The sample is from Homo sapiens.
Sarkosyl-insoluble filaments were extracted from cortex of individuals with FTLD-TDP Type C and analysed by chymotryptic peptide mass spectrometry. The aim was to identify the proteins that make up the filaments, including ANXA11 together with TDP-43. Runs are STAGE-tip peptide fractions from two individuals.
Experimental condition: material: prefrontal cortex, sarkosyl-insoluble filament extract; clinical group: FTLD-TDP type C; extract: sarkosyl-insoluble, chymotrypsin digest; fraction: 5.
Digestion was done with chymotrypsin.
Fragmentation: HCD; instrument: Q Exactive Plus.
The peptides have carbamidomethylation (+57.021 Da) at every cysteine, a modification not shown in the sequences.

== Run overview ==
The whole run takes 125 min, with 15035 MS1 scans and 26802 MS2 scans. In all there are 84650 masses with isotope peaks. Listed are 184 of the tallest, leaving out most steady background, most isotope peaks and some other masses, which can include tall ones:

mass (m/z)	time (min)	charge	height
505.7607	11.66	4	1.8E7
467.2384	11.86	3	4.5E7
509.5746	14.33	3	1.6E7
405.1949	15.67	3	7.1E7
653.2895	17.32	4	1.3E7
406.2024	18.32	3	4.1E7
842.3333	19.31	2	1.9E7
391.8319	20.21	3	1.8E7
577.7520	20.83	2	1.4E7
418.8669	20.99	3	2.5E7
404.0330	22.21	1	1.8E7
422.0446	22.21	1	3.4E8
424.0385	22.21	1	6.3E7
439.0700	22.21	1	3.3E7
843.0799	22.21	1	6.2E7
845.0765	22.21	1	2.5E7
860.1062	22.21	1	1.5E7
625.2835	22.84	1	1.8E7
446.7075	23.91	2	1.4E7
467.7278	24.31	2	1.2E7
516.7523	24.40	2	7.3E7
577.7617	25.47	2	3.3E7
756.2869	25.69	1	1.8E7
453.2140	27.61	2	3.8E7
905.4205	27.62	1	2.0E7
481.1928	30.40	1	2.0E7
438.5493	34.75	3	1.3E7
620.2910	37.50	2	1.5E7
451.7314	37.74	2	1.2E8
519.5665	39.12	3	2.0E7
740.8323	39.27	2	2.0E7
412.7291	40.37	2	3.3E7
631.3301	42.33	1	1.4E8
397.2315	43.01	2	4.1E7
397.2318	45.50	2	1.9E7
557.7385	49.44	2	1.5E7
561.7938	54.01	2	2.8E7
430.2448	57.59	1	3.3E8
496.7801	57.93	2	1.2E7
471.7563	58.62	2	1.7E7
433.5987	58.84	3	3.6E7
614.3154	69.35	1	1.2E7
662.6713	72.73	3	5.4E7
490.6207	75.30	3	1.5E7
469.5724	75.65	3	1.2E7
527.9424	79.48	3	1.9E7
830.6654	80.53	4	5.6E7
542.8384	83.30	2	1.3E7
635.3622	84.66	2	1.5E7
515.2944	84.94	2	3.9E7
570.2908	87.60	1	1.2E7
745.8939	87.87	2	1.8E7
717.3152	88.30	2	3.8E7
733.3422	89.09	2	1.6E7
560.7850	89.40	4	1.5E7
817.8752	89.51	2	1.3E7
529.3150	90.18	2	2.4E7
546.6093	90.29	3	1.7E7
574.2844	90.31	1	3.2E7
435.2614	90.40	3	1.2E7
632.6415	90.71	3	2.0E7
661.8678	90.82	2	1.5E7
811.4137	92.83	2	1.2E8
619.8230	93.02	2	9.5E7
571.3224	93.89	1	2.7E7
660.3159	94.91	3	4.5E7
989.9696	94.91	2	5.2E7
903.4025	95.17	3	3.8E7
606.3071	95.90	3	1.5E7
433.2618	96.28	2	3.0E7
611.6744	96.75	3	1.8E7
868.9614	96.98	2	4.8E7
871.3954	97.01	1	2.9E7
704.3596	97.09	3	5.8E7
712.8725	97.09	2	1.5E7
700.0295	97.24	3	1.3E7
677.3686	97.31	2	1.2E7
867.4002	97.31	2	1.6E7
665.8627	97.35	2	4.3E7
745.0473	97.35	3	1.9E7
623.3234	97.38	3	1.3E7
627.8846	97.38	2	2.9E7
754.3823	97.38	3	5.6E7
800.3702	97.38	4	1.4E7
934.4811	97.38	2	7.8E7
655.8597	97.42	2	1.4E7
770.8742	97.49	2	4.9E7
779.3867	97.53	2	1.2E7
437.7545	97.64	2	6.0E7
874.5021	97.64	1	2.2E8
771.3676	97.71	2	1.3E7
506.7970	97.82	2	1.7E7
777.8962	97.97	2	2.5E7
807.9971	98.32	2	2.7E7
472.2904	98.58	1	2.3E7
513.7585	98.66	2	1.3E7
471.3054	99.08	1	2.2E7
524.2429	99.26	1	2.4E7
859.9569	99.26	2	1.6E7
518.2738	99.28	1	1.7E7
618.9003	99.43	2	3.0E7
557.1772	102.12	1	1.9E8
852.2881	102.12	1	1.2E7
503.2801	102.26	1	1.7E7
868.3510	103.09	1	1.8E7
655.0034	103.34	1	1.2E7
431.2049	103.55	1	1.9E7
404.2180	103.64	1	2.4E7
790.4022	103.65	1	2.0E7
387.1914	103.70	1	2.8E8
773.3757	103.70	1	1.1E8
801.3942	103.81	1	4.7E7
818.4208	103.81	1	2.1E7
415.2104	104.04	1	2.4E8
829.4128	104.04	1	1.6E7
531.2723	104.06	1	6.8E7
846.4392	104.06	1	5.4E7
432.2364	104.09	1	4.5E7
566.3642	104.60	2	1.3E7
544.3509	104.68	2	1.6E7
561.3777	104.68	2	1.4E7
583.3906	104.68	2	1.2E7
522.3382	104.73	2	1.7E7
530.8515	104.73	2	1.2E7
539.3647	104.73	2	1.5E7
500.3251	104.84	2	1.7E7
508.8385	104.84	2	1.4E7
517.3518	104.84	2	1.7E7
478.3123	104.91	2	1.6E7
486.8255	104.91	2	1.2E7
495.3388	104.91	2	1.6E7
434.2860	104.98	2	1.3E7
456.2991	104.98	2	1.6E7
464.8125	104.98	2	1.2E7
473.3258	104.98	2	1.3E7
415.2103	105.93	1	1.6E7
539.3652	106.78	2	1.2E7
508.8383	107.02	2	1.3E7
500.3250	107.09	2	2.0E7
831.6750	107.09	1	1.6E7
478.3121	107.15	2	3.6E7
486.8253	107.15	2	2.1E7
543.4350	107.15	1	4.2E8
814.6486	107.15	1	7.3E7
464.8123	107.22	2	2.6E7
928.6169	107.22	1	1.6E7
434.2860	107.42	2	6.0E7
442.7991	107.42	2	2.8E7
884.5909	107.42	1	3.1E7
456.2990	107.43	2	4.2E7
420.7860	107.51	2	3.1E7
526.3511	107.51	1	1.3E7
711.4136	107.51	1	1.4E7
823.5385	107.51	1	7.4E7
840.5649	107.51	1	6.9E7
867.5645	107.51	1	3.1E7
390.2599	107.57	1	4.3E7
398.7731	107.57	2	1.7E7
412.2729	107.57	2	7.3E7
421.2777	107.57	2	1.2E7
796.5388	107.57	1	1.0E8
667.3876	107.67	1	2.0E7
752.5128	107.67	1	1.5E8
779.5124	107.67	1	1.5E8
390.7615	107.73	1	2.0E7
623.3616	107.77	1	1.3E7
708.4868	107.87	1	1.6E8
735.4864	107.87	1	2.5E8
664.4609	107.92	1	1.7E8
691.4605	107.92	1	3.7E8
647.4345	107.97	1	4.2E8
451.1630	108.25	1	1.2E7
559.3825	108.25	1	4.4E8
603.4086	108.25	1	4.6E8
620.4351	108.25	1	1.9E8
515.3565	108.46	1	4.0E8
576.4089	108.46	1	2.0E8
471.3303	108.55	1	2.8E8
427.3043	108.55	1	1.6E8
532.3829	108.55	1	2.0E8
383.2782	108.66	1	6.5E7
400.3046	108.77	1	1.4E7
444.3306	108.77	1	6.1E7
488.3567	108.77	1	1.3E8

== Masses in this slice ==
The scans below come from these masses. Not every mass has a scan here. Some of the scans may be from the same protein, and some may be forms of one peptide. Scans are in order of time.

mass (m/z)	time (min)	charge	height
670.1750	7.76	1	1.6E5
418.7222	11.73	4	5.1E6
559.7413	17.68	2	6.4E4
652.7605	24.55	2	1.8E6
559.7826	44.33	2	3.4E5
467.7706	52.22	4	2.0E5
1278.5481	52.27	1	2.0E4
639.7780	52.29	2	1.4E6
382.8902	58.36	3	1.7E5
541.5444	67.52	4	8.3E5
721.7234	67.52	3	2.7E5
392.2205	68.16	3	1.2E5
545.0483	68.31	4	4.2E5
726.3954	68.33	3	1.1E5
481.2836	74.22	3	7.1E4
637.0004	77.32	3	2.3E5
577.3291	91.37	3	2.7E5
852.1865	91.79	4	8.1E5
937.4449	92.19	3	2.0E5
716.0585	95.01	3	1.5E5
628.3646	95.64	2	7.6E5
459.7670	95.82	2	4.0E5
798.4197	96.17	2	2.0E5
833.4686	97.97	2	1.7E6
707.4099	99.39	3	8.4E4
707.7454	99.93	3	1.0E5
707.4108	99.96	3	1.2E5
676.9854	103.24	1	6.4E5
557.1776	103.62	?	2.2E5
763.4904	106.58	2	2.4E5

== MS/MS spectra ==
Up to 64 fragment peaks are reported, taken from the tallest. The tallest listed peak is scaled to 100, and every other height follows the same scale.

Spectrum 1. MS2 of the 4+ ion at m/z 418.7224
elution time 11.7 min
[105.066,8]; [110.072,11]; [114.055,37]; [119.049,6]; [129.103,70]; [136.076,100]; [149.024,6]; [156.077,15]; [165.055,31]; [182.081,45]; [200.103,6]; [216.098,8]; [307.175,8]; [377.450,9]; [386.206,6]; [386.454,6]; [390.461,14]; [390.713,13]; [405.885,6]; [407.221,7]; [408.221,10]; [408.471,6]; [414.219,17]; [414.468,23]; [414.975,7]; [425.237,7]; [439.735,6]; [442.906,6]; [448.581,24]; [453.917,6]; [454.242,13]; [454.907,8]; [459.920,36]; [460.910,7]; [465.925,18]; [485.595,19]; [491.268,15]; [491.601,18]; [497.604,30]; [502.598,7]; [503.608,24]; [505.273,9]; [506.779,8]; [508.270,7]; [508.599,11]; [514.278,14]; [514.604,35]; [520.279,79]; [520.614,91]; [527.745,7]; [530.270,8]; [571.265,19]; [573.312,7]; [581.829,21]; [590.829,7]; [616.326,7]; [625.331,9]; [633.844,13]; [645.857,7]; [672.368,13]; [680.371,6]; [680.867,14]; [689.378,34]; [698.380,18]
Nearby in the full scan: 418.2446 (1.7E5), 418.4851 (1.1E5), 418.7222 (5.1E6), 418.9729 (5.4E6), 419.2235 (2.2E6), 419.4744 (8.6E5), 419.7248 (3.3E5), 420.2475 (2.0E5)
Interpreted peaks:
| m/z | ion |
|---|---|
| 110.072 | Imm-H |
| 114.055 | b1 |
| 136.076 | Imm-Y |
| 182.081 | y1 |
| 307.175 | b5^2 |
| 390.461 | y13^4 |
| 390.713 | y13^4 M+1 |
| 405.885 | y10^3 |
| 414.219 | parent-H2O^4 |
| 414.468 | parent-NH3^4 |
| 448.581 | y11^3 |
| 454.242 | b8-H2O^2 |
| 454.907 | b12^3 |
| 491.268 | y12^3 |
| 491.601 | y12^3 M+1 |
| 497.604 | b13^3 |
| 520.279 | y13^3 |
| 520.614 | y13^3 M+1 |
| 530.270 | y9^2 |
| 672.368 | y11^2 |
Proposed peptides: {"[+42.0106]-ASQKRPSQRHGSKY": 0.99}
Source protein: Myelin basic protein (MBP, P02686)

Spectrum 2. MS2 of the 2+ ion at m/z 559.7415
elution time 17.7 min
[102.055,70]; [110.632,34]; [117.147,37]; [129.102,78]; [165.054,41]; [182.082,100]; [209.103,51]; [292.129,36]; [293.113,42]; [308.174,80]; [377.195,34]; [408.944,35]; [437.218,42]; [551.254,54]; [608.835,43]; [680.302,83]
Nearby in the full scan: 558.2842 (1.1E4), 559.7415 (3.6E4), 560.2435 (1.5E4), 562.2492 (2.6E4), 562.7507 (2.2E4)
Interpreted peaks:
| m/z | ion |
|---|---|
| 102.055 | Imm-E |
| 182.082 | y1 |
| 209.103 | b2 |
| 292.129 | y2-H2O |
| 293.113 | y2-NH3 |
| 308.174 | b3 |
| 437.218 | b4 |
| 551.254 | b5 |
| 680.302 | b6 |
Proposed peptides: {"AHVENEEQY": 0.99}
Source protein: Arf-GAP with SH3 domain, ANK repeat and PH domain-containing protein 2 (ASAP2, O43150)

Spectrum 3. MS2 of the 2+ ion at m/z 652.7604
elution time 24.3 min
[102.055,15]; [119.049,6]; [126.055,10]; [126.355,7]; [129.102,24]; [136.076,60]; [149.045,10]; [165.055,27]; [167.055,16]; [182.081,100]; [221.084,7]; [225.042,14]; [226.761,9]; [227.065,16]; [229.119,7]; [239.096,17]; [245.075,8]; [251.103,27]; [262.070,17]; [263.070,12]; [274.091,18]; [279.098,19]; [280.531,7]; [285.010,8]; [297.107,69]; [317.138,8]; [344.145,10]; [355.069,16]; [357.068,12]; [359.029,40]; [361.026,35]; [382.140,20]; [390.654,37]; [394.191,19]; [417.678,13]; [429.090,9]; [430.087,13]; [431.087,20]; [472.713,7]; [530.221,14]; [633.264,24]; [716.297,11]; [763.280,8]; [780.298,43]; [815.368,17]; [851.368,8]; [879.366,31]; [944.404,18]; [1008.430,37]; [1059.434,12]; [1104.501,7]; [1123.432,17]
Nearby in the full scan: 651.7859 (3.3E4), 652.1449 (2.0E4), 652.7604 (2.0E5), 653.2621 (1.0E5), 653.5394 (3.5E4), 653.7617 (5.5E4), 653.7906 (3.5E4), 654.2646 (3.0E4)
Interpreted peaks:
| m/z | ion |
|---|---|
| 102.055 | Imm-E |
| 136.076 | Imm-Y |
| 182.081 | y1 |
| 227.065 | int(ED-H2O) |
| 229.119 | int(VE) |
| 245.075 | int(ED) |
| 263.070 | int(DM[+15.9949]) |
| 279.098 | y2-H2O |
| 297.107 | y2 |
| 317.138 | b5^2 |
| 344.145 | int(VED) |
| 382.140 | b6-NH3^2 |
| 390.654 | b6^2 |
| 633.264 | b5 |
| 716.297 | b6-CH4SO |
| 763.280 | b6-NH3 |
| 780.298 | b6 |
| 815.368 | b7-CH4SO |
| 851.368 | a7 |
| 879.366 | b7 |
| 1059.434 | b9-CH4SO |
| 1123.432 | b9 |
Proposed peptides: {"KNM[+15.9949]QDM[+15.9949]VEDY": 0.99}
Source protein: Keratin, type II cytoskeletal 1 (KRT1, P04264) (or a close relative), a common contaminant

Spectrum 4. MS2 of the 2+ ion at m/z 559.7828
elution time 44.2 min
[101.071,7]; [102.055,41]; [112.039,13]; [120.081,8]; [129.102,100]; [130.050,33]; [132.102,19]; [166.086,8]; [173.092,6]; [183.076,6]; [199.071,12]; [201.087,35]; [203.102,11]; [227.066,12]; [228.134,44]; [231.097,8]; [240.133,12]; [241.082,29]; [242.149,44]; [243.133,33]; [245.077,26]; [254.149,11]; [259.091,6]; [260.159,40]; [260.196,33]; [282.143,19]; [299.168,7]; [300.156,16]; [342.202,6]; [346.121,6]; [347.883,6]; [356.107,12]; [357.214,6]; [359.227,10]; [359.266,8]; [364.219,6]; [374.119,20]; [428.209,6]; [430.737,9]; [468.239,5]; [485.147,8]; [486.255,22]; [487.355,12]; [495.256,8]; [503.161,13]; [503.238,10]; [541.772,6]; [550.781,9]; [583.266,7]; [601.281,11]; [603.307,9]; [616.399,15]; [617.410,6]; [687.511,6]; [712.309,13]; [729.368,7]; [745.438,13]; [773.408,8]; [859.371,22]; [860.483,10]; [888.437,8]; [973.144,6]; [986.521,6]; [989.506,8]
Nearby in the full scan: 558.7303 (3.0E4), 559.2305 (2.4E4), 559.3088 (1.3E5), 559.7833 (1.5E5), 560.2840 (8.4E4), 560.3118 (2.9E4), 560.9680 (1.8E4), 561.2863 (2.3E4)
Interpreted peaks:
| m/z | ion |
|---|---|
| 102.055 | a1 |
| 130.050 | b1 |
| 132.102 | y1 |
| 231.097 | a2 |
| 241.082 | b2-H2O |
| 259.091 | b2 |
| 260.196 | y2 |
| 346.121 | a3 |
| 356.107 | b3-H2O |
| 357.214 | int(EKV) |
| 359.266 | y3 |
| 364.219 | y6-H2O^2 |
| 374.119 | b3 |
| 430.737 | y7^2 |
| 485.147 | b4-H2O |
| 486.255 | y8-H2O^2 |
| 487.355 | y4 |
| 495.256 | y8^2 |
| 503.161 | b4 |
| 550.781 | parent-H2O^2 |
| 616.399 | y5 |
| 745.438 | y6 |
| 859.371 | b7 |
| 860.483 | y7 |
| 989.506 | y8 |
Proposed peptides: {"[+42.0106]-SEDEEKVKL": 0.99}
Source protein: Syntaxin-17 (STX17, P56962)

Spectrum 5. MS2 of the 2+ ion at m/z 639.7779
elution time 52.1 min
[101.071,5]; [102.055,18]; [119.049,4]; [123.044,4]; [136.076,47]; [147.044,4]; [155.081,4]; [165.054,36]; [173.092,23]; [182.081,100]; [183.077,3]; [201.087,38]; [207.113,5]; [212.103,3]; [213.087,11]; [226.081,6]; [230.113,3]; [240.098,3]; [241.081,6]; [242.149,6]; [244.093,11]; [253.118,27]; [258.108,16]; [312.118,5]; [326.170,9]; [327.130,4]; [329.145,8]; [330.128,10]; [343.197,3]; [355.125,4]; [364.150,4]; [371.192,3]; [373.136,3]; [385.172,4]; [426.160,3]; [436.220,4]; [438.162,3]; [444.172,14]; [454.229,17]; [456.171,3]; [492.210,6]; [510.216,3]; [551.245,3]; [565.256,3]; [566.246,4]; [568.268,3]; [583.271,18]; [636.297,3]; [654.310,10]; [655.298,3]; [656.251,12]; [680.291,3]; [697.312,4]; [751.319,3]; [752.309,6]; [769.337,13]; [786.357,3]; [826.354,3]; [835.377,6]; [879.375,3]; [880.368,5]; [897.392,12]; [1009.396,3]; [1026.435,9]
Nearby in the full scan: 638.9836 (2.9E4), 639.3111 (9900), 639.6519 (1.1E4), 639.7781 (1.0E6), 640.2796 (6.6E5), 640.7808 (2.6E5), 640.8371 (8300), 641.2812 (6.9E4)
Interpreted peaks:
| m/z | ion |
|---|---|
| 101.071 | Imm-Q |
| 102.055 | Imm-E |
| 136.076 | Imm-Y |
| 173.092 | a2 |
| 182.081 | y1 |
| 183.077 | b2-H2O |
| 201.087 | b2 |
| 212.103 | int(NP) |
| 213.087 | int(PD) |
| 226.081 | int(EN-H2O) |
| 230.113 | int(QE-CO) |
| 240.098 | int(QE-H2O) |
| 242.149 | int(LQ) |
| 244.093 | int(EN) |
| 253.118 | y2 |
| 258.108 | int(QE) |
| 312.118 | b3-H2O |
| 326.170 | int(PDL) |
| 327.130 | int(NPD) |
| 329.145 | int(QEA) |
| 330.128 | b3 |
| 355.125 | int(EEN-H2O) |
| 364.150 | y3-H2O |
| 371.192 | int(LQE) |
| 373.136 | int(EEN) |
| 426.160 | b4-H2O |
| 444.172 | b4 |
| 454.229 | int(PDLQ) |
| 456.171 | int(ENPD) |
| 492.210 | y4-H2O |
| 510.216 | y4 |
| 583.271 | int(PDLQE) |
| 654.310 | int(PDLQEA) |
| 656.251 | b6 |
| 751.319 | b7-H2O |
| 752.309 | b7-NH3 |
| 769.337 | b7 |
| 835.377 | y7 |
| 879.375 | b8-H2O |
| 880.368 | b8-NH3 |
| 897.392 | b8 |
| 1026.435 | b9 |
Proposed peptides: {"AEENPDLQEAY": 0.99}
Source protein: Ganglioside-induced differentiation-associated protein 1 (GDAP1, Q8TB36)

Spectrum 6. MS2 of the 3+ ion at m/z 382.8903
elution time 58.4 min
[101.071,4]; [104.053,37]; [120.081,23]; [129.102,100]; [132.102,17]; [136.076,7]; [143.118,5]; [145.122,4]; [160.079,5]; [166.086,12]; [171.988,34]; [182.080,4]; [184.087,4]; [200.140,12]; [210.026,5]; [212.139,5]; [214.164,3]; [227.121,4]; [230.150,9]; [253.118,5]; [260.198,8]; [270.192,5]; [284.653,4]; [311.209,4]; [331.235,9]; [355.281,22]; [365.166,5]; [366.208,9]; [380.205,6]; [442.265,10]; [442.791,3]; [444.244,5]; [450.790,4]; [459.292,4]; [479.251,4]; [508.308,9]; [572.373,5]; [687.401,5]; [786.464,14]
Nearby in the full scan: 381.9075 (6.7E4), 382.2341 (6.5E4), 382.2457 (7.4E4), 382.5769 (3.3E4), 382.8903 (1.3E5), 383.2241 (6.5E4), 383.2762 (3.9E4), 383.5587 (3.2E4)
Interpreted peaks:
| m/z | ion |
|---|---|
| 101.071 | Imm-Q |
| 104.053 | Imm-M |
| 132.102 | y1 |
| 230.150 | y4^2 |
| 260.198 | y2 |
| 331.235 | y3 |
| 442.265 | y4-NH3 |
| 444.244 | b8^2 |
| 459.292 | y4 |
| 508.308 | y9^2 |
| 572.373 | y5 |
| 687.401 | y6 |
| 786.464 | y7 |
Proposed peptides: {"MTKVDLQAKL": 0.99}
Source protein: Keratin, type II cytoskeletal 1 (KRT1, P04264) (or a close relative), a common contaminant

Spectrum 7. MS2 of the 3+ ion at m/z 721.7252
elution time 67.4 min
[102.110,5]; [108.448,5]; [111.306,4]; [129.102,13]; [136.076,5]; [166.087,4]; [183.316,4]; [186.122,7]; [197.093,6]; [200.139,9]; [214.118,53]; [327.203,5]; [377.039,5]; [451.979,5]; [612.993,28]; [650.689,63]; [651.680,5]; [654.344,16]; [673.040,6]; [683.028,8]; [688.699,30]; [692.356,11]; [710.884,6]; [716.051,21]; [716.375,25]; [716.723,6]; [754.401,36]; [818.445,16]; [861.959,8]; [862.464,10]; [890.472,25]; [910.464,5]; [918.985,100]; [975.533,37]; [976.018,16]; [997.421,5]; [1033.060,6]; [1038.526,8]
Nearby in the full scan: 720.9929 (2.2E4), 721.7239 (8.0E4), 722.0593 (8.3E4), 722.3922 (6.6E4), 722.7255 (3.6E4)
Interpreted peaks:
| m/z | ion |
|---|---|
| 166.087 | y1 |
| 186.122 | a2 |
| 197.093 | b2-NH3 |
| 214.118 | b2 |
| 327.203 | b3 |
| 612.993 | y20^3 |
| 650.689 | y21^3 |
| 654.344 | y14^2 |
| 688.699 | y22^3 |
| 710.884 | y15^2 |
| 716.051 | parent-NH3^3 |
| 754.401 | y16^2 |
| 818.445 | y17^2 |
| 861.959 | y18^2 |
| 862.464 | y18^2 M+1 |
| 890.472 | y19^2 |
| 910.464 | y20-NH3^2 |
| 918.985 | y20^2 |
| 975.533 | y21^2 |
Proposed peptides: {"VNLGGSKSISISVARGGGRGSGF": 0.90}
Source protein: Keratin, type II cytoskeletal 1 (KRT1, P04264) (or a close relative), a common contaminant

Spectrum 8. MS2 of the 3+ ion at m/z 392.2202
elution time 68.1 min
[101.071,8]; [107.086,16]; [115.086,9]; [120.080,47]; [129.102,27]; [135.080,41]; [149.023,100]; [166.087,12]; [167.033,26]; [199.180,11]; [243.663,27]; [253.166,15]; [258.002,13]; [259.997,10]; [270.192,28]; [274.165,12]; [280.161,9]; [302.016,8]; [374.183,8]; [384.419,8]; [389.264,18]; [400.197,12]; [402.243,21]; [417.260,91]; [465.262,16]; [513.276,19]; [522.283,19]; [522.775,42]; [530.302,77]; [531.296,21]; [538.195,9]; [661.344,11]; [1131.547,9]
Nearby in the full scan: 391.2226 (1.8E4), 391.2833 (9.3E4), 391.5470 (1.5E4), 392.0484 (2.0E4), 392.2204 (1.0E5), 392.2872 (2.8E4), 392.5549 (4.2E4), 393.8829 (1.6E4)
Interpreted peaks:
| m/z | ion |
|---|---|
| 101.071 | Imm-Q |
| 120.080 | Imm-F |
| 253.166 | b2-NH3 |
| 270.192 | b2 |
| 389.264 | a3 |
| 402.243 | y3 |
| 417.260 | b3 |
| 465.262 | b7^2 |
| 513.276 | y4-NH3 |
| 522.283 | b8^2 |
| 522.775 | y8-NH3^2 |
| 530.302 | y4 |
| 531.296 | y8^2 |
| 661.344 | y5 |
Proposed peptides: {"IRFPMQRNL": 0.99}
Source protein: Aldo-keto reductase family 1 member B1 (AKR1B1, P15121)

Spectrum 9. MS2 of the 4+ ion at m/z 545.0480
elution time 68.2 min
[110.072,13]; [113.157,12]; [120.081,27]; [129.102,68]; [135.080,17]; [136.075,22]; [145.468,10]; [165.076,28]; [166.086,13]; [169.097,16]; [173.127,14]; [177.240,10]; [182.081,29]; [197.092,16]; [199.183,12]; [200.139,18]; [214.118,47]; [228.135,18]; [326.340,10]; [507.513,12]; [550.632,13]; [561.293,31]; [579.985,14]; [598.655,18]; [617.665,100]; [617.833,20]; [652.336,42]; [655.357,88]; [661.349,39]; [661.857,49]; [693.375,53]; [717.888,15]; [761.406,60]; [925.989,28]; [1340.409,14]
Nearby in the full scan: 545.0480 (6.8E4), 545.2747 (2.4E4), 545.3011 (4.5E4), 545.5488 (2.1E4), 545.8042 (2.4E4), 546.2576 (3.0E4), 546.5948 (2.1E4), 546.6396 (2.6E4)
Interpreted peaks:
| m/z | ion |
|---|---|
| 120.081 | Imm-F |
| 166.086 | y1 |
| 197.092 | b2-NH3 |
| 200.139 | int(NL-CO) |
| 214.118 | b2 |
| 228.135 | int(NL) |
| 550.632 | y17^3 |
| 561.293 | y12^2 |
| 598.655 | y19^3 |
| 617.665 | y20^3 |
| 617.833 | y13^2 |
| 652.336 | y14-H2O^2 |
| 655.357 | y21^3 |
| 661.349 | y14^2 |
| 693.375 | y22^3 |
| 717.888 | y15^2 |
| 761.406 | y16^2 |
| 925.989 | y20^2 |
Proposed peptides: {"VNLGGSKSISISVAR[+14.0157]GGGRGSGF": 0.40, "VNLGGSKSISISVARGGGR[+14.0157]GSGF": 0.40}
The peaks do not settle the modification site.
Source protein: Keratin, type II cytoskeletal 1 (KRT1, P04264) (or a close relative), a common contaminant, if the peptide is right

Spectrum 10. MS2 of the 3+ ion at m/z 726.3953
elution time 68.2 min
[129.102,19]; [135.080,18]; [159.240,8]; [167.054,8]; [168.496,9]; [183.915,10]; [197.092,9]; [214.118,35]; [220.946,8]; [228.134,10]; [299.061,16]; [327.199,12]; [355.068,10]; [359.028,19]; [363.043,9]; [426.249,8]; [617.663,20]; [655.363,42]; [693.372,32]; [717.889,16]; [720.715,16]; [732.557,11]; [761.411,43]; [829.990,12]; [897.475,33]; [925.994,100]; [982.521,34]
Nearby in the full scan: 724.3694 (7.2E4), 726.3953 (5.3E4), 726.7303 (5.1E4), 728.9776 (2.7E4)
Interpreted peaks:
| m/z | ion |
|---|---|
| 197.092 | b2-NH3 |
| 214.118 | b2 |
| 228.134 | int(NL) |
| 327.199 | b3 |
| 617.663 | y20^3 |
| 693.372 | y22^3 |
| 717.889 | y15^2 |
| 720.715 | parent-NH3^3 |
| 761.411 | y16^2 |
| 897.475 | y19^2 |
| 925.994 | y20^2 |
| 982.521 | y21^2 |
Proposed peptides: {"VNLGGSKSISISVAR[+14.0157]GGGRGSGF": 0.15, "VNLGGSKSISISVARGGGR[+14.0157]GSGF": 0.15}
The peaks do not settle the modification site.
Source protein: Keratin, type II cytoskeletal 1 (KRT1, P04264) (or a close relative), a common contaminant, if the peptide is right

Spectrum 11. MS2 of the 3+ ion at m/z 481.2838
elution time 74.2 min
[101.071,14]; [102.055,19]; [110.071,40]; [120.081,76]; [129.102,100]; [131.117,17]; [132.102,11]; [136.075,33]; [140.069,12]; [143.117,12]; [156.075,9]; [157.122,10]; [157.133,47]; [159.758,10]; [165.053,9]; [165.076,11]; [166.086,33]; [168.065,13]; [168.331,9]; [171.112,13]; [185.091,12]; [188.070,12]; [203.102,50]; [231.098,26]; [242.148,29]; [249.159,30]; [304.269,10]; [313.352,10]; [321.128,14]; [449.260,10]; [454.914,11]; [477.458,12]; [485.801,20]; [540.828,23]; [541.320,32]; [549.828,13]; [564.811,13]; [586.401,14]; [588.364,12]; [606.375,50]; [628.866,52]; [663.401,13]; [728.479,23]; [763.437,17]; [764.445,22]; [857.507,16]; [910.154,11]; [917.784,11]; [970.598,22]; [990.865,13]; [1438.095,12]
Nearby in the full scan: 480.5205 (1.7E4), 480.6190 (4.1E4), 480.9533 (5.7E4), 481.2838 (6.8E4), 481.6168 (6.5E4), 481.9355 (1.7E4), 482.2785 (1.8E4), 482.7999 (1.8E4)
Interpreted peaks:
| m/z | ion |
|---|---|
| 101.071 | Imm-Q |
| 102.055 | Imm-E |
| 132.102 | y1 |
| 203.102 | a2 |
| 231.098 | b2 |
| 485.801 | y9^2 |
| 540.828 | y10-H2O^2 |
| 541.320 | y10-NH3^2 |
| 549.828 | y10^2 |
| 586.401 | y5 |
| 606.375 | y11^2 |
| 728.479 | y7 |
| 857.507 | y8 |
| 970.598 | y9 |
Proposed peptides: {"TELQLEAAKRGIL": 0.99}
Source protein: RNA-binding protein 26 (RBM26, Q5T8P6)

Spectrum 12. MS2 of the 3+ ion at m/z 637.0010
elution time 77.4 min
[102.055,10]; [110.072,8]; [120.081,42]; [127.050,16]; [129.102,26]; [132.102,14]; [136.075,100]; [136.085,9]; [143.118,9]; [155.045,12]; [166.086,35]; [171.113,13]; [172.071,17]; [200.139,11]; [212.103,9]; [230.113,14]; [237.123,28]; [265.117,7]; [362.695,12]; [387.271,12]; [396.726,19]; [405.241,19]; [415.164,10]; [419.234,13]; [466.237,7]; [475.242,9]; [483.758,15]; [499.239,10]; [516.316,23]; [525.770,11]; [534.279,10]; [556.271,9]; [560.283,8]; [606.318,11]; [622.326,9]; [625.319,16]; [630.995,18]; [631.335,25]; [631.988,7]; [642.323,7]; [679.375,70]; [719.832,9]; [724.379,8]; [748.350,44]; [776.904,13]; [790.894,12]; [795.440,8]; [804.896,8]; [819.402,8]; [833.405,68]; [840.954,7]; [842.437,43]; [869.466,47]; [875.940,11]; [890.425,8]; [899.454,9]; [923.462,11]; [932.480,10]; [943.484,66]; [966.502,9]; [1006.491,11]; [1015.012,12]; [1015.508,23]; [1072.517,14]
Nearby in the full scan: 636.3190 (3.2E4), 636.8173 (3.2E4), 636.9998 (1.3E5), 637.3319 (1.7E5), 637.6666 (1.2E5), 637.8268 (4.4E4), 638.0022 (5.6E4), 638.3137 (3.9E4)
Interpreted peaks:
| m/z | ion |
|---|---|
| 102.055 | Imm-E |
| 132.102 | y1 |
| 136.075 | Imm-Y |
| 155.045 | b2-NH3 |
| 172.071 | b2 |
| 212.103 | int(PN) |
| 237.123 | int(TY-CO) |
| 265.117 | int(TY) |
| 362.695 | b7^2 |
| 387.271 | y3 |
| 419.234 | b8^2 |
| 475.242 | b9-NH3^2 |
| 483.758 | b9^2 |
| 516.316 | y4 |
| 525.770 | b10-NH3^2 |
| 534.279 | b10^2 |
| 630.995 | parent-H2O^3 |
| 631.335 | parent-H2O^3 M+1 |
| 679.375 | y5 |
| 724.379 | b7 |
| 776.904 | y12^2 |
| 840.954 | y13^2 |
| 842.437 | y6 |
| 869.466 | y14^2 |
| 943.484 | y7 |
| 966.502 | b9 |
| 1072.517 | y8 |
Proposed peptides: {"GNGKRPNLETYYERVL": 0.99}
Source protein: Ganglioside-induced differentiation-associated protein 1 (GDAP1, Q8TB36)

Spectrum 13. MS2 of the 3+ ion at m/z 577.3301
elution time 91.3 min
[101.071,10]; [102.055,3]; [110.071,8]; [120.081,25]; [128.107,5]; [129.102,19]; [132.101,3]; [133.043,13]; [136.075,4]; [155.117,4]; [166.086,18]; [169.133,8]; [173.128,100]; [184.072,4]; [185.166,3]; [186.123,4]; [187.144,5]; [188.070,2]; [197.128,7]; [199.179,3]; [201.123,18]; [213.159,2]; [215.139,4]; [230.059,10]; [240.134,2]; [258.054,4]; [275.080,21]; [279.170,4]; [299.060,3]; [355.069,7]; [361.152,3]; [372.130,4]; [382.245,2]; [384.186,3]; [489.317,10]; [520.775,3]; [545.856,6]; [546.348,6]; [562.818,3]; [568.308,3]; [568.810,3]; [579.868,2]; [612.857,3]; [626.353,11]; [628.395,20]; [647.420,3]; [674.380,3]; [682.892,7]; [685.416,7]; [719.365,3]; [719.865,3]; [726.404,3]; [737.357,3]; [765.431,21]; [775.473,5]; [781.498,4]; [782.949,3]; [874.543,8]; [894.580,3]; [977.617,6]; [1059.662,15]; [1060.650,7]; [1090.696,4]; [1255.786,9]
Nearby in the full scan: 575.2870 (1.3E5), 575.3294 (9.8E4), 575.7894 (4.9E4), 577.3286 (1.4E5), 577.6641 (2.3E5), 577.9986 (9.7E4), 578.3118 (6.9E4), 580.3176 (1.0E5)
Interpreted peaks:
| m/z | ion |
|---|---|
| 101.071 | Imm-Q |
| 120.081 | Imm-F |
| 133.043 | Imm-C(cam) |
| 166.086 | y1 |
| 169.133 | int(PV-CO) |
| 173.128 | a2 |
| 185.166 | int(IV-CO) |
| 186.123 | int(GK) |
| 197.128 | int(PV) |
| 201.123 | b2 |
| 213.159 | int(IV) |
| 275.080 | int(CN) |
| 279.170 | y2 |
| 361.152 | b3 |
| 372.130 | int(CNP) |
| 382.245 | int(PVGK) |
| 579.868 | y10^2 |
| 628.395 | y11^2 |
| 647.420 | y5 |
| 685.416 | y12^2 |
| 726.404 | b13^2 |
| 765.431 | y13^2 |
| 775.473 | y6 |
| 782.949 | b14^2 |
| 874.543 | y7 |
| 1059.662 | y9 |
| 1255.786 | y11 |
Proposed peptides: {"TVCNPVGKVQRIVIF": 0.99}
Source protein: Heterogeneous nuclear ribonucleoprotein L-like (HNRNPLL, Q8WVV9)

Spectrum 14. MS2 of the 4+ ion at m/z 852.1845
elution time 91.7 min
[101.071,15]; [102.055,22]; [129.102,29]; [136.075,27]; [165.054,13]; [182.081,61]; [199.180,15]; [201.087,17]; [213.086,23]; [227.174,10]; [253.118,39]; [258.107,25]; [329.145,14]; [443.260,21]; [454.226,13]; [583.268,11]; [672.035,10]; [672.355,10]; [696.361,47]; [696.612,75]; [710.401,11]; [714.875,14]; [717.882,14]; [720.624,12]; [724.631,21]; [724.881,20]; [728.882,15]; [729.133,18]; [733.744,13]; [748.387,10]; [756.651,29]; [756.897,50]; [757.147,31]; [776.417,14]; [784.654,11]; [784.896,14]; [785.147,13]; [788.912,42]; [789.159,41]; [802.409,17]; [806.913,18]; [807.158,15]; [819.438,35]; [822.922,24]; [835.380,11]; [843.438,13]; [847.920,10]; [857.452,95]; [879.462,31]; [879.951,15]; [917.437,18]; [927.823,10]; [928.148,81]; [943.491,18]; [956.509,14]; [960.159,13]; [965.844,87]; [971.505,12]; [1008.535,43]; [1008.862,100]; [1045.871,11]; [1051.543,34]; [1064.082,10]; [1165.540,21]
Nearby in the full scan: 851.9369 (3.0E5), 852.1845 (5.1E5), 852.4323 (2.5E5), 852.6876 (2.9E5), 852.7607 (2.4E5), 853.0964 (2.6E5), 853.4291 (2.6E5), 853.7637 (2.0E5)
Interpreted peaks:
| m/z | ion |
|---|---|
| 101.071 | Imm-Q |
| 102.055 | Imm-E |
| 136.075 | Imm-Y |
| 182.081 | y1 |
| 253.118 | y2 |
| 329.145 | int(QEA) |
| 454.226 | int(PDLQ) |
| 583.268 | int(PDLQE) |
| 672.035 | b18^3 |
| 714.875 | b13^2 |
| 776.417 | b21^3 |
| 819.438 | b22^3 |
| 822.922 | b15^2 |
| 835.380 | y7 |
| 857.452 | b23^3 |
| 879.462 | b16^2 |
| 928.148 | b25^3 |
| 943.491 | b17^2 |
| 965.844 | b26^3 |
| 1008.535 | b27^3 |
| 1008.862 | b27^3 M+1 |
| 1051.543 | b28^3 |
| 1064.082 | b19^2 |
Proposed peptides: {"ATTRIRSQIGNTESELKKLAEENPDLQEAY isolated at M+1": 0.60, "ATTRIRSQIGNTESELKKLAEEN[+0.9840]PDLQEAY": 0.30}
The 1 Da shift has two readings: isotope or deamidation.
Source protein: Ganglioside-induced differentiation-associated protein 1 (GDAP1, Q8TB36)

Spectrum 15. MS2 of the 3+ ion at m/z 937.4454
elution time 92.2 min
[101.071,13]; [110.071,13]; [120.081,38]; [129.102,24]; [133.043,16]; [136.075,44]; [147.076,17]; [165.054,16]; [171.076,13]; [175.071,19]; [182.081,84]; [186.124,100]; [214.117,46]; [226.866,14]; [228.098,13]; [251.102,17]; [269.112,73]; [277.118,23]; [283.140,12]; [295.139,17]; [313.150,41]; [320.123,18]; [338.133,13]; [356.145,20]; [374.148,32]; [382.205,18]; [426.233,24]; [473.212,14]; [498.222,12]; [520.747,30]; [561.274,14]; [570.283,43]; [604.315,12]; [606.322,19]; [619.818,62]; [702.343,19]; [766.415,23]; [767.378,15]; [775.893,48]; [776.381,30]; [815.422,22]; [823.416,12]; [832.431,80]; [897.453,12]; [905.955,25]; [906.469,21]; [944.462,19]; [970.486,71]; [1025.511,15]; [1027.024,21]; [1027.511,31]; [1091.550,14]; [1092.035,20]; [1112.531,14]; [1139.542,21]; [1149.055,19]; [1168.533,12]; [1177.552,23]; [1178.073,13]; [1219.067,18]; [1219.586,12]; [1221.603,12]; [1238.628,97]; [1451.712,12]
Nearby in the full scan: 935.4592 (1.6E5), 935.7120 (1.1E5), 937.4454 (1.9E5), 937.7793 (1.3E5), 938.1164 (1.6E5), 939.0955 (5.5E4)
Interpreted peaks:
| m/z | ion |
|---|---|
| 101.071 | Imm-Q |
| 110.071 | Imm-H |
| 120.081 | Imm-F |
| 133.043 | Imm-C(cam) |
| 136.075 | Imm-Y |
| 147.076 | int(SS-CO) |
| 175.071 | int(SS) |
| 182.081 | y1 |
| 186.124 | a2 |
| 214.117 | b2 |
| 251.102 | y2-H2O |
| 269.112 | y2 |
| 277.118 | int(FE) |
| 295.139 | int(PSQ-H2O) |
| 313.150 | int(PSQ) |
| 338.133 | y3-H2O |
| 356.145 | y3 |
| 374.148 | b3 |
| 426.233 | int(PSQI) |
| 473.212 | b4 |
| 520.747 | b9^2 |
| 561.274 | b10-H2O^2 |
| 570.283 | b10^2 |
| 619.818 | b11^2 |
| 702.343 | int(PSQIFE) |
| 767.378 | b14-NH3^2 |
| 775.893 | b14^2 |
| 823.416 | b15-H2O^2 |
| 832.431 | b15^2 |
| 897.453 | b16-NH3^2 |
| 905.955 | b16^2 |
| 970.486 | b17^2 |
| 1027.024 | b18^2 |
| 1091.550 | b19^2 |
| 1139.542 | b10 |
| 1149.055 | b20^2 |
| 1219.586 | b22-NH3^2 |
| 1221.603 | b11-NH3 |
| 1238.628 | b11 |
Proposed peptides: {"NVCVSKQHSVVPSQIFELEDGTSSY": 0.99}
Source protein: Heterogeneous nuclear ribonucleoprotein L-like (HNRNPLL, Q8WVV9)

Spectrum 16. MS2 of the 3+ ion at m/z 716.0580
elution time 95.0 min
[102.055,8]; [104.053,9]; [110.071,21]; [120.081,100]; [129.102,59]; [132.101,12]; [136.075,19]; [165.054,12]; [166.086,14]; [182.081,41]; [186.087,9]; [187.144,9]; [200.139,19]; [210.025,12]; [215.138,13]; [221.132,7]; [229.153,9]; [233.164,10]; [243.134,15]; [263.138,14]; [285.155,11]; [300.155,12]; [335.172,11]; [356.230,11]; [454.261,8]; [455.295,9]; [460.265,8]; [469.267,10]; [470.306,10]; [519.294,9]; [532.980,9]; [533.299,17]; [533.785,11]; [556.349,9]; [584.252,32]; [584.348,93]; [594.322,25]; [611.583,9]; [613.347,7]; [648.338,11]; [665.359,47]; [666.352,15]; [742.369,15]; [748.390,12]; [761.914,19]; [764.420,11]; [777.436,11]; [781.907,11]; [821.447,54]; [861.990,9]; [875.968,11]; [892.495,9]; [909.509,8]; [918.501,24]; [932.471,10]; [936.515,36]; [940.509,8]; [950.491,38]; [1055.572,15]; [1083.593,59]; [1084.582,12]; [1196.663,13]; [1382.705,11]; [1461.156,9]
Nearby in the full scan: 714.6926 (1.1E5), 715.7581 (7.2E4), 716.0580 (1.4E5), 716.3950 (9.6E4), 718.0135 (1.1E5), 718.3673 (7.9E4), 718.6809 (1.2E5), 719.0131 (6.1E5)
Interpreted peaks:
| m/z | ion |
|---|---|
| 102.055 | Imm-E |
| 120.081 | b2-NH3^2 |
| 136.075 | Imm-Y |
| 182.081 | y1 |
| 186.087 | int(GQ) |
| 187.144 | int(TL-CO) |
| 200.139 | int(AK) |
| 215.138 | int(TL) |
| 243.134 | int(LE) |
| 285.155 | int(VGQ) |
| 300.155 | int(LEG) |
| 356.230 | int(GVAK) |
| 470.306 | b4 |
| 533.299 | b10-H2O^2 |
| 533.785 | b10-NH3^2 |
| 584.348 | b5 |
| 594.322 | y5 |
| 648.338 | y6-NH3 |
| 665.359 | y6 |
| 764.420 | y7 |
| 781.907 | y15^2 |
| 821.447 | y8 |
| 918.501 | b9-H2O |
| 932.471 | y9-H2O |
| 936.515 | b9 |
| 950.491 | y9 |
| 1083.593 | b10 |
| 1196.663 | b11 |
Proposed peptides: {"RVTLNPPGTFLEGVAKVGQY": 0.99}
Source protein: NADH dehydrogenase [ubiquinone] 1 alpha subcomplex subunit 11 (NDUFA11, Q86Y39)

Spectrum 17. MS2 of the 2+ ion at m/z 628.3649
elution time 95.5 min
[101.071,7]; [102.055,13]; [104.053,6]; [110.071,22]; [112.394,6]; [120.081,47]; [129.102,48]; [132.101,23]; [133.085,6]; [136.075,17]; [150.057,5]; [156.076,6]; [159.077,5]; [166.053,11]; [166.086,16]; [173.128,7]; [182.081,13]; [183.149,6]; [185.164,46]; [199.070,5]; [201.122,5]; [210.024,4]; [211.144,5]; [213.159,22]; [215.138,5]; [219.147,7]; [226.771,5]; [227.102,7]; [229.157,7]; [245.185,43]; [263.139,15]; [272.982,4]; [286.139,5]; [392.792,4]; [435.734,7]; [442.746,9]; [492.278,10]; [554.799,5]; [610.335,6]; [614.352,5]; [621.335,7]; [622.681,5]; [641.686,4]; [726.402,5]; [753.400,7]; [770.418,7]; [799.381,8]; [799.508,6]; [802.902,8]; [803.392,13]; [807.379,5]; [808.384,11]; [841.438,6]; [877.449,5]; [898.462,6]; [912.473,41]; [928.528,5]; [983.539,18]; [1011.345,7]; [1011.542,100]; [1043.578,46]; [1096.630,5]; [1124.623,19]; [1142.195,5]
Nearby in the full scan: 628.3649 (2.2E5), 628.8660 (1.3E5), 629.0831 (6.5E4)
Interpreted peaks:
| m/z | ion |
|---|---|
| 102.055 | Imm-E |
| 132.101 | y1 |
| 185.164 | a2 |
| 213.159 | b2 |
| 245.185 | y2 |
| 286.139 | int(DAV) |
| 726.402 | b6 |
| 799.508 | y7 |
| 841.438 | b7 |
| 912.473 | b8 |
| 1011.542 | b9 |
| 1043.578 | y9 |
| 1096.630 | a10 |
| 1124.623 | b10 |
Proposed peptides: {"LVDELRDAVLL": 0.99}
Source protein: ADP-ribosylation factor 4 (ARF4, P18085)

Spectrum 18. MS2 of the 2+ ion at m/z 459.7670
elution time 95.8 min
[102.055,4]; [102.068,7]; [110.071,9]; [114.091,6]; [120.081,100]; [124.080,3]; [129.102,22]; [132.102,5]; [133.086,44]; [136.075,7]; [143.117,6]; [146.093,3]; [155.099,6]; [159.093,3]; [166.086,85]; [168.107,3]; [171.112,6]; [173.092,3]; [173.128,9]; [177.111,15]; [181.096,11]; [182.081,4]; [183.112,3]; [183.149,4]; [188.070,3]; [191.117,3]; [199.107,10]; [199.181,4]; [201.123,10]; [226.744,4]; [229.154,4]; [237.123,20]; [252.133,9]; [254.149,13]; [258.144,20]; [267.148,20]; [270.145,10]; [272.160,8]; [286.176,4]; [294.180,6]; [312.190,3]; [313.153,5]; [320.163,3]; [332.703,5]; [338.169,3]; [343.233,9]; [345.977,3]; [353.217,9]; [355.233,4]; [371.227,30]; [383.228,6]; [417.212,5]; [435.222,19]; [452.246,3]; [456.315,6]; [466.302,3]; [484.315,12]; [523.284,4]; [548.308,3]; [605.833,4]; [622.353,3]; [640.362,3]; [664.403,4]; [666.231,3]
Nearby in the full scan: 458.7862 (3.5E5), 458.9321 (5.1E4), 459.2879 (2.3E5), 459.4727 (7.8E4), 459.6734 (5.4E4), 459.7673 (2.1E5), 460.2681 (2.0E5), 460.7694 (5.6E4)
Interpreted peaks:
| m/z | ion |
|---|---|
| 120.081 | Imm-F |
| 143.117 | int(AV-CO) |
| 166.086 | y1 |
| 171.112 | int(AV) |
| 173.092 | int(TA) |
| 173.128 | a2 |
| 181.096 | int(PT-H2O) |
| 183.112 | b2-H2O |
| 199.107 | int(PT) |
| 201.123 | b2 |
| 237.123 | y2 |
| 252.133 | int(PTA-H2O) |
| 254.149 | b3-H2O |
| 258.144 | int(SAV) |
| 270.145 | int(PTA) |
| 272.160 | b3 |
| 294.180 | int(LPT-H2O) |
| 312.190 | int(LPT) |
| 320.163 | y3-H2O |
| 338.169 | y3 |
| 343.233 | a4 |
| 353.217 | b4-H2O |
| 371.227 | b4 |
| 383.228 | int(LPTA) |
| 417.212 | y4-H2O |
| 435.222 | y4 |
| 456.315 | a5 |
| 466.302 | b5-H2O |
| 484.315 | b5 |
| 548.308 | y5 |
| 664.403 | b7-H2O |
Proposed peptides: {"ISAVLPTAF": 0.99}
Source protein: Ganglioside-induced differentiation-associated protein 1 (GDAP1, Q8TB36)

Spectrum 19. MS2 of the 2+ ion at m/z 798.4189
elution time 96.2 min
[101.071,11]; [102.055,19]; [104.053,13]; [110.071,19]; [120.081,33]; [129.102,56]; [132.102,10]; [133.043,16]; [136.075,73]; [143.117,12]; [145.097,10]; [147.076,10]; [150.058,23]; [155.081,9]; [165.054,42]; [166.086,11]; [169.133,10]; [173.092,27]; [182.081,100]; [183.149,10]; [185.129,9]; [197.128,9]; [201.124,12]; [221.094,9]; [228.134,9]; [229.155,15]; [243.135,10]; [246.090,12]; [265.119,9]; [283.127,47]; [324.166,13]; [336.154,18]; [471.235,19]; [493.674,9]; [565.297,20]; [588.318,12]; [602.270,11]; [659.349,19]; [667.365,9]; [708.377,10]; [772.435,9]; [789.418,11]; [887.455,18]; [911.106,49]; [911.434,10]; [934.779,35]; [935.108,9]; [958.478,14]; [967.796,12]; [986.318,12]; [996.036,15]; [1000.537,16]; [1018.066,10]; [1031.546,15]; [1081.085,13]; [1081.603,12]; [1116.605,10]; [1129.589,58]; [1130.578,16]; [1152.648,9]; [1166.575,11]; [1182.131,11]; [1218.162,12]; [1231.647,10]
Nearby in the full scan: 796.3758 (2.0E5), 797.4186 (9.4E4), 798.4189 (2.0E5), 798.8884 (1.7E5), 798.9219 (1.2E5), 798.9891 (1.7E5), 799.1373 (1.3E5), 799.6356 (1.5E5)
Interpreted peaks:
| m/z | ion |
|---|---|
| 102.055 | Imm-E |
| 104.053 | Imm-M |
| 136.075 | Imm-Y |
| 182.081 | y1 |
| 246.090 | b2 |
| 265.119 | y2-H2O |
| 283.127 | y2 |
| 336.154 | y3-H2O |
| 565.297 | b10^2 |
| 588.318 | b5 |
| 659.349 | b6 |
| 667.365 | y12-NH3^2 |
| 772.435 | b7 |
| 789.418 | parent-H2O^2 |
| 887.455 | b8 |
| 1000.537 | b9 |
| 1129.589 | b10 |
Proposed peptides: {"MNTKLALDLEIATY": 0.99}
Source protein: Keratin, type II cytoskeletal 1 (KRT1, P04264) (or a close relative), a common contaminant

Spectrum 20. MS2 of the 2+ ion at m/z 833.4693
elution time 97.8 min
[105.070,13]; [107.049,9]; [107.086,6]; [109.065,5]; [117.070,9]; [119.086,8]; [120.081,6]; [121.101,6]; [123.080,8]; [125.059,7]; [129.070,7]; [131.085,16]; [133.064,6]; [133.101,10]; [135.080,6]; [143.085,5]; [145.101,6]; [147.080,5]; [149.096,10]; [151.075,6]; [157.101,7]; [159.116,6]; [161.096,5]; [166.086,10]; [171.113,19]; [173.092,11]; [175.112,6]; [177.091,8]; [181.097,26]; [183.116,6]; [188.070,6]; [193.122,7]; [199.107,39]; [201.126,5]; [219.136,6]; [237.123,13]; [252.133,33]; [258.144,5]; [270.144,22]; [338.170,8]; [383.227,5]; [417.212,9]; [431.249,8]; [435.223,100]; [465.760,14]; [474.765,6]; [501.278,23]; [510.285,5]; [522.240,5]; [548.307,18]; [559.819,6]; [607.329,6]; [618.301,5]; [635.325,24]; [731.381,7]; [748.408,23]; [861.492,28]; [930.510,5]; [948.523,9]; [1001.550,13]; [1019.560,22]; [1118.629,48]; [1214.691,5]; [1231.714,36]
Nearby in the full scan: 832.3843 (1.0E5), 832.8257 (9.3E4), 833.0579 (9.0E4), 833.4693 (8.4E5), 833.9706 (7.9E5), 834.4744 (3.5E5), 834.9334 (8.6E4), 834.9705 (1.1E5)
Relative to scan 18, this peptide measures about 747.40 Da heavier. Recurring here: that scan's y1, y2, y3, y4 and y5. Moved by the same mass: scan 18's b2 to 948.523 (b9 here), b3 to 1019.560 (b10 here), b4 to 1118.629 (b11 here), b5 to 1231.714 (b12 here).
Interpreted peaks:
| m/z | ion |
|---|---|
| 120.081 | Imm-F |
| 166.086 | y1 |
| 171.113 | int(AV) |
| 173.092 | int(TA) |
| 181.097 | int(PT-H2O) |
| 199.107 | int(PT) |
| 237.123 | y2 |
| 252.133 | int(PTA-H2O) |
| 258.144 | int(SAV) |
| 270.144 | int(PTA) |
| 338.170 | y3 |
| 383.227 | int(LPTA) |
| 417.212 | y4-H2O |
| 431.249 | b8^2 |
| 435.223 | y4 |
| 465.760 | b9-H2O^2 |
| 474.765 | b9^2 |
| 501.278 | b10-H2O^2 |
| 510.285 | b10^2 |
| 522.240 | b5 |
| 548.307 | y5 |
| 559.819 | b11^2 |
| 607.329 | a6 |
| 618.301 | b6-NH3 |
| 635.325 | b6 |
| 731.381 | b7-NH3 |
| 748.408 | b7 |
| 861.492 | b8 |
| 930.510 | b9-H2O |
| 948.523 | b9 |
| 1001.550 | b10-H2O |
| 1019.560 | b10 |
| 1118.629 | b11 |
| 1214.691 | b12-NH3 |
| 1231.714 | b12 |
Proposed peptides: {"GHVNNILISAVLPTAF": 0.99}
Source protein: Ganglioside-induced differentiation-associated protein 1 (GDAP1, Q8TB36)

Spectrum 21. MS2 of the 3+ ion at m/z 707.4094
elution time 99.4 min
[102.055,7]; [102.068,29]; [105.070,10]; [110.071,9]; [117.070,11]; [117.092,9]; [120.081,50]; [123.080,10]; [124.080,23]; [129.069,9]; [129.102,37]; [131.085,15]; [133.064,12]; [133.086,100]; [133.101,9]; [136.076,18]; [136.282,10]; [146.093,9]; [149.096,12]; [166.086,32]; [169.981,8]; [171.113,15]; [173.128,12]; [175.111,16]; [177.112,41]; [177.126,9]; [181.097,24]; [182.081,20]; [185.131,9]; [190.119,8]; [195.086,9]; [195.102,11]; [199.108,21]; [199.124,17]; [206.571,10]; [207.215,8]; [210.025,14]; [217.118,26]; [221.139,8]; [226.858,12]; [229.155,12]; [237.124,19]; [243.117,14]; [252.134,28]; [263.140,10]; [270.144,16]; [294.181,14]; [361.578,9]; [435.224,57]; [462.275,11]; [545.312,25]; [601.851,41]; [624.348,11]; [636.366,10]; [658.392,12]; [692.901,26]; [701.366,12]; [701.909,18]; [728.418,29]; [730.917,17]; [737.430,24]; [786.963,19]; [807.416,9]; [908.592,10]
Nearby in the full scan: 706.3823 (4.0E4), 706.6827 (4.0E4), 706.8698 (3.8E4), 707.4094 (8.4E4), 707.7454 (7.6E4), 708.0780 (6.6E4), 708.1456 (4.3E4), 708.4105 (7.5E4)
Compared with scan 20, this peptide measures about 454.28 Da heavier. Shared peaks include scan 20's y1, y2 and y4. Shifted by that mass, divided by the ion's charge: that scan's b8^2 to 658.392 (b12^2 here), b9^2 to 701.909 (b13^2 here), b10^2 to 737.430 (b14^2 here), b11^2 to 786.963 (b15^2 here).
Interpreted peaks:
| m/z | ion |
|---|---|
| 110.071 | Imm-H |
| 120.081 | Imm-F |
| 166.086 | y1 |
| 237.124 | y2 |
| 252.134 | int(PTA-H2O) |
| 270.144 | int(PTA) |
| 435.224 | y4 |
| 545.312 | b10^2 |
| 601.851 | b11^2 |
| 658.392 | b12^2 |
| 692.901 | b13-H2O^2 |
| 701.909 | b13^2 |
| 728.418 | b14-H2O^2 |
| 737.430 | b14^2 |
| 786.963 | b15^2 |
Proposed peptides: {"NKVLGHVNNILISAVLPTAF": 0.90}
Source protein: Ganglioside-induced differentiation-associated protein 1 (GDAP1, Q8TB36)

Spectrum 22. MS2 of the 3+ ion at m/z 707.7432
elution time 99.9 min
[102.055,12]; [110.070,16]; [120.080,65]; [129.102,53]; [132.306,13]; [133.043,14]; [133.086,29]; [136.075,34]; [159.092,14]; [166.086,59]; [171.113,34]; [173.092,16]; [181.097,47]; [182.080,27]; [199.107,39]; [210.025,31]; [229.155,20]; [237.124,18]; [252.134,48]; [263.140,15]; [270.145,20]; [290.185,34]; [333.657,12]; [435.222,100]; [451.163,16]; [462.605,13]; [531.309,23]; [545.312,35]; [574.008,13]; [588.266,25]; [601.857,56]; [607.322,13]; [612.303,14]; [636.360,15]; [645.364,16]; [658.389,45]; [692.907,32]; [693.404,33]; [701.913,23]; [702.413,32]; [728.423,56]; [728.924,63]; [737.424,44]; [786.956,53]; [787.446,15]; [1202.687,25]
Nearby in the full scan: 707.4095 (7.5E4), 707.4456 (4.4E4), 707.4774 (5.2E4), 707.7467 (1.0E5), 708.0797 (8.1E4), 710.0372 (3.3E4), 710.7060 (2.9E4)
Interpreted peaks:
| m/z | ion |
|---|---|
| 110.070 | Imm-H |
| 120.080 | Imm-F |
| 166.086 | y1 |
| 171.113 | int(LG) |
| 173.092 | int(TA) |
| 181.097 | int(PT-H2O) |
| 199.107 | int(PT) |
| 237.124 | y2 |
| 252.134 | int(PTA-H2O) |
| 270.145 | int(PTA) |
| 435.222 | y4 |
| 545.312 | b10^2 |
| 601.857 | b11^2 |
| 658.389 | b12^2 |
| 692.907 | b13-H2O^2 |
| 693.404 | b13-NH3^2 |
| 701.913 | b13^2 |
| 702.413 | b13^2 M+1 |
| 728.423 | b14-H2O^2 |
| 728.924 | b14-NH3^2 |
| 737.424 | b14^2 |
| 786.956 | b15^2 |
| 787.446 | y8-H2O |
| 1202.687 | b11 |
Proposed peptides: {"NKVLGHVNNILISAVLPTAF isolated at M+1": 0.90}
Source protein: Ganglioside-induced differentiation-associated protein 1 (GDAP1, Q8TB36)

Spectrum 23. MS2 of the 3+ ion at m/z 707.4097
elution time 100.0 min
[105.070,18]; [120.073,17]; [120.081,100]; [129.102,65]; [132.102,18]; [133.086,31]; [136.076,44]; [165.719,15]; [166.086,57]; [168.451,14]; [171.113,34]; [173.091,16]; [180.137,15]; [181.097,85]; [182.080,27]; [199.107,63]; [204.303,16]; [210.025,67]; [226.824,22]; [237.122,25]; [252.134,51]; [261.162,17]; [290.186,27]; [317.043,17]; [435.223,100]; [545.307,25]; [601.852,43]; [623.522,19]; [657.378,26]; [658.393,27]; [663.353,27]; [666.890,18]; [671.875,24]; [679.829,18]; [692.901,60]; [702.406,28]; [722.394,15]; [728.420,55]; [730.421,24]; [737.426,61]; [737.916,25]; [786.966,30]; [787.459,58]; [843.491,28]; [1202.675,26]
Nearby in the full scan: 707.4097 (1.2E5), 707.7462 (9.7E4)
Same precursor as scan 21. Shared peaks include scan 21's b10^2, b11^2, b12^2, b14^2, b15^2, y1, y2 and y4.
Interpreted peaks:
| m/z | ion |
|---|---|
| 120.081 | Imm-F |
| 166.086 | y1 |
| 237.122 | y2 |
| 435.223 | y4 |
| 545.307 | b10^2 |
| 601.852 | b11^2 |
| 658.393 | b12^2 |
| 692.901 | b13-H2O^2 |
| 728.420 | b14-H2O^2 |
| 737.426 | b14^2 |
| 786.966 | b15^2 |
| 843.491 | b16^2 |
Proposed peptides: {"NKVLGHVNNILISAVLPTAF": 0.90}
Source protein: Ganglioside-induced differentiation-associated protein 1 (GDAP1, Q8TB36)

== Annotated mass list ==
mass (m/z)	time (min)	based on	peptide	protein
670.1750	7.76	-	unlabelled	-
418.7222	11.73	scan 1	[+42.0106]-ASQKRPSQRHGSKY	MBP
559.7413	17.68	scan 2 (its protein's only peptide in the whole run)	AHVENEEQY	ASAP2 (rests on one peptide)
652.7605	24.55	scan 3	KNM[+15.9949]QDM[+15.9949]VEDY	KRT1 (or a close relative), a contaminant
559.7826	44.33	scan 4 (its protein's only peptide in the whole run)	[+42.0106]-SEDEEKVKL	STX17 (rests on one peptide)
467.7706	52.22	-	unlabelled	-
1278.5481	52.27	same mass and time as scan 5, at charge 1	AEENPDLQEAY	GDAP1
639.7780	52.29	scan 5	AEENPDLQEAY	GDAP1
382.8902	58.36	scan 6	MTKVDLQAKL	KRT1 (or a close relative), a contaminant
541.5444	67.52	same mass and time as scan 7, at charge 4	VNLGGSKSISISVARGGGRGSGF	KRT1 (or a close relative), a contaminant
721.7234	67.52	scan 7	VNLGGSKSISISVARGGGRGSGF	KRT1 (or a close relative), a contaminant
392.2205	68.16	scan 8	IRFPMQRNL	AKR1B1
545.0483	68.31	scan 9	VNLGGSKSISISVAR[+14.0157]GGGRGSGF (only a guess)	KRT1 (or a close relative), a contaminant, if the peptide is right
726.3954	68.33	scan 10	VNLGGSKSISISVAR[+14.0157]GGGRGSGF (only a guess)	KRT1 (or a close relative), a contaminant, if the peptide is right
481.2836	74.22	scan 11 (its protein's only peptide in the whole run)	TELQLEAAKRGIL	RBM26 (rests on one peptide)
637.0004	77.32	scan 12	GNGKRPNLETYYERVL	GDAP1
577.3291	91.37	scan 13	TVCNPVGKVQRIVIF	HNRNPLL
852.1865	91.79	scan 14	ATTRIRSQIGNTESELKKLAEENPDLQEAY isolated at M+1 (uncertain)	GDAP1
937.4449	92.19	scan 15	NVCVSKQHSVVPSQIFELEDGTSSY	HNRNPLL
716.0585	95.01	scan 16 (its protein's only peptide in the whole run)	RVTLNPPGTFLEGVAKVGQY	NDUFA11 (rests on one peptide)
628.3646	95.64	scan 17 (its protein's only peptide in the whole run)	LVDELRDAVLL	ARF4 (rests on one peptide)
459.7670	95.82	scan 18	ISAVLPTAF	GDAP1
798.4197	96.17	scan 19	MNTKLALDLEIATY	KRT1 (or a close relative), a contaminant
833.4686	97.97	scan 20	GHVNNILISAVLPTAF	GDAP1
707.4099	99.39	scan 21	NKVLGHVNNILISAVLPTAF	GDAP1
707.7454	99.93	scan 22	NKVLGHVNNILISAVLPTAF isolated at M+1	GDAP1
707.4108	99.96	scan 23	NKVLGHVNNILISAVLPTAF	GDAP1
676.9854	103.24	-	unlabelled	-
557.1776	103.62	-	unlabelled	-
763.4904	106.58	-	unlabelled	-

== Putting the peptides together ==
- Scans 3, 6, 7 and 19: 4 peptides of Keratin, type II cytoskeletal 1 (KRT1, P04264), a common contaminant. These scans cover residues 68-90, 257-266, 296-305 and 469-482 of its 644 residues. Scans 9 and 10 may belong here too.
- Scans 5, 12, 14, 18, 20, 21, 22 and 23: 6 peptides of Ganglioside-induced differentiation-associated protein 1 (GDAP1, Q8TB36). These scans cover residues 156-185, 269-284 and 290-309 of its 358 residues.
- Scans 13 and 15: 2 peptides of Heterogeneous nuclear ribonucleoprotein L-like (HNRNPLL, Q8WVV9). These scans cover residues 187-201 and 403-427 of its 542 residues.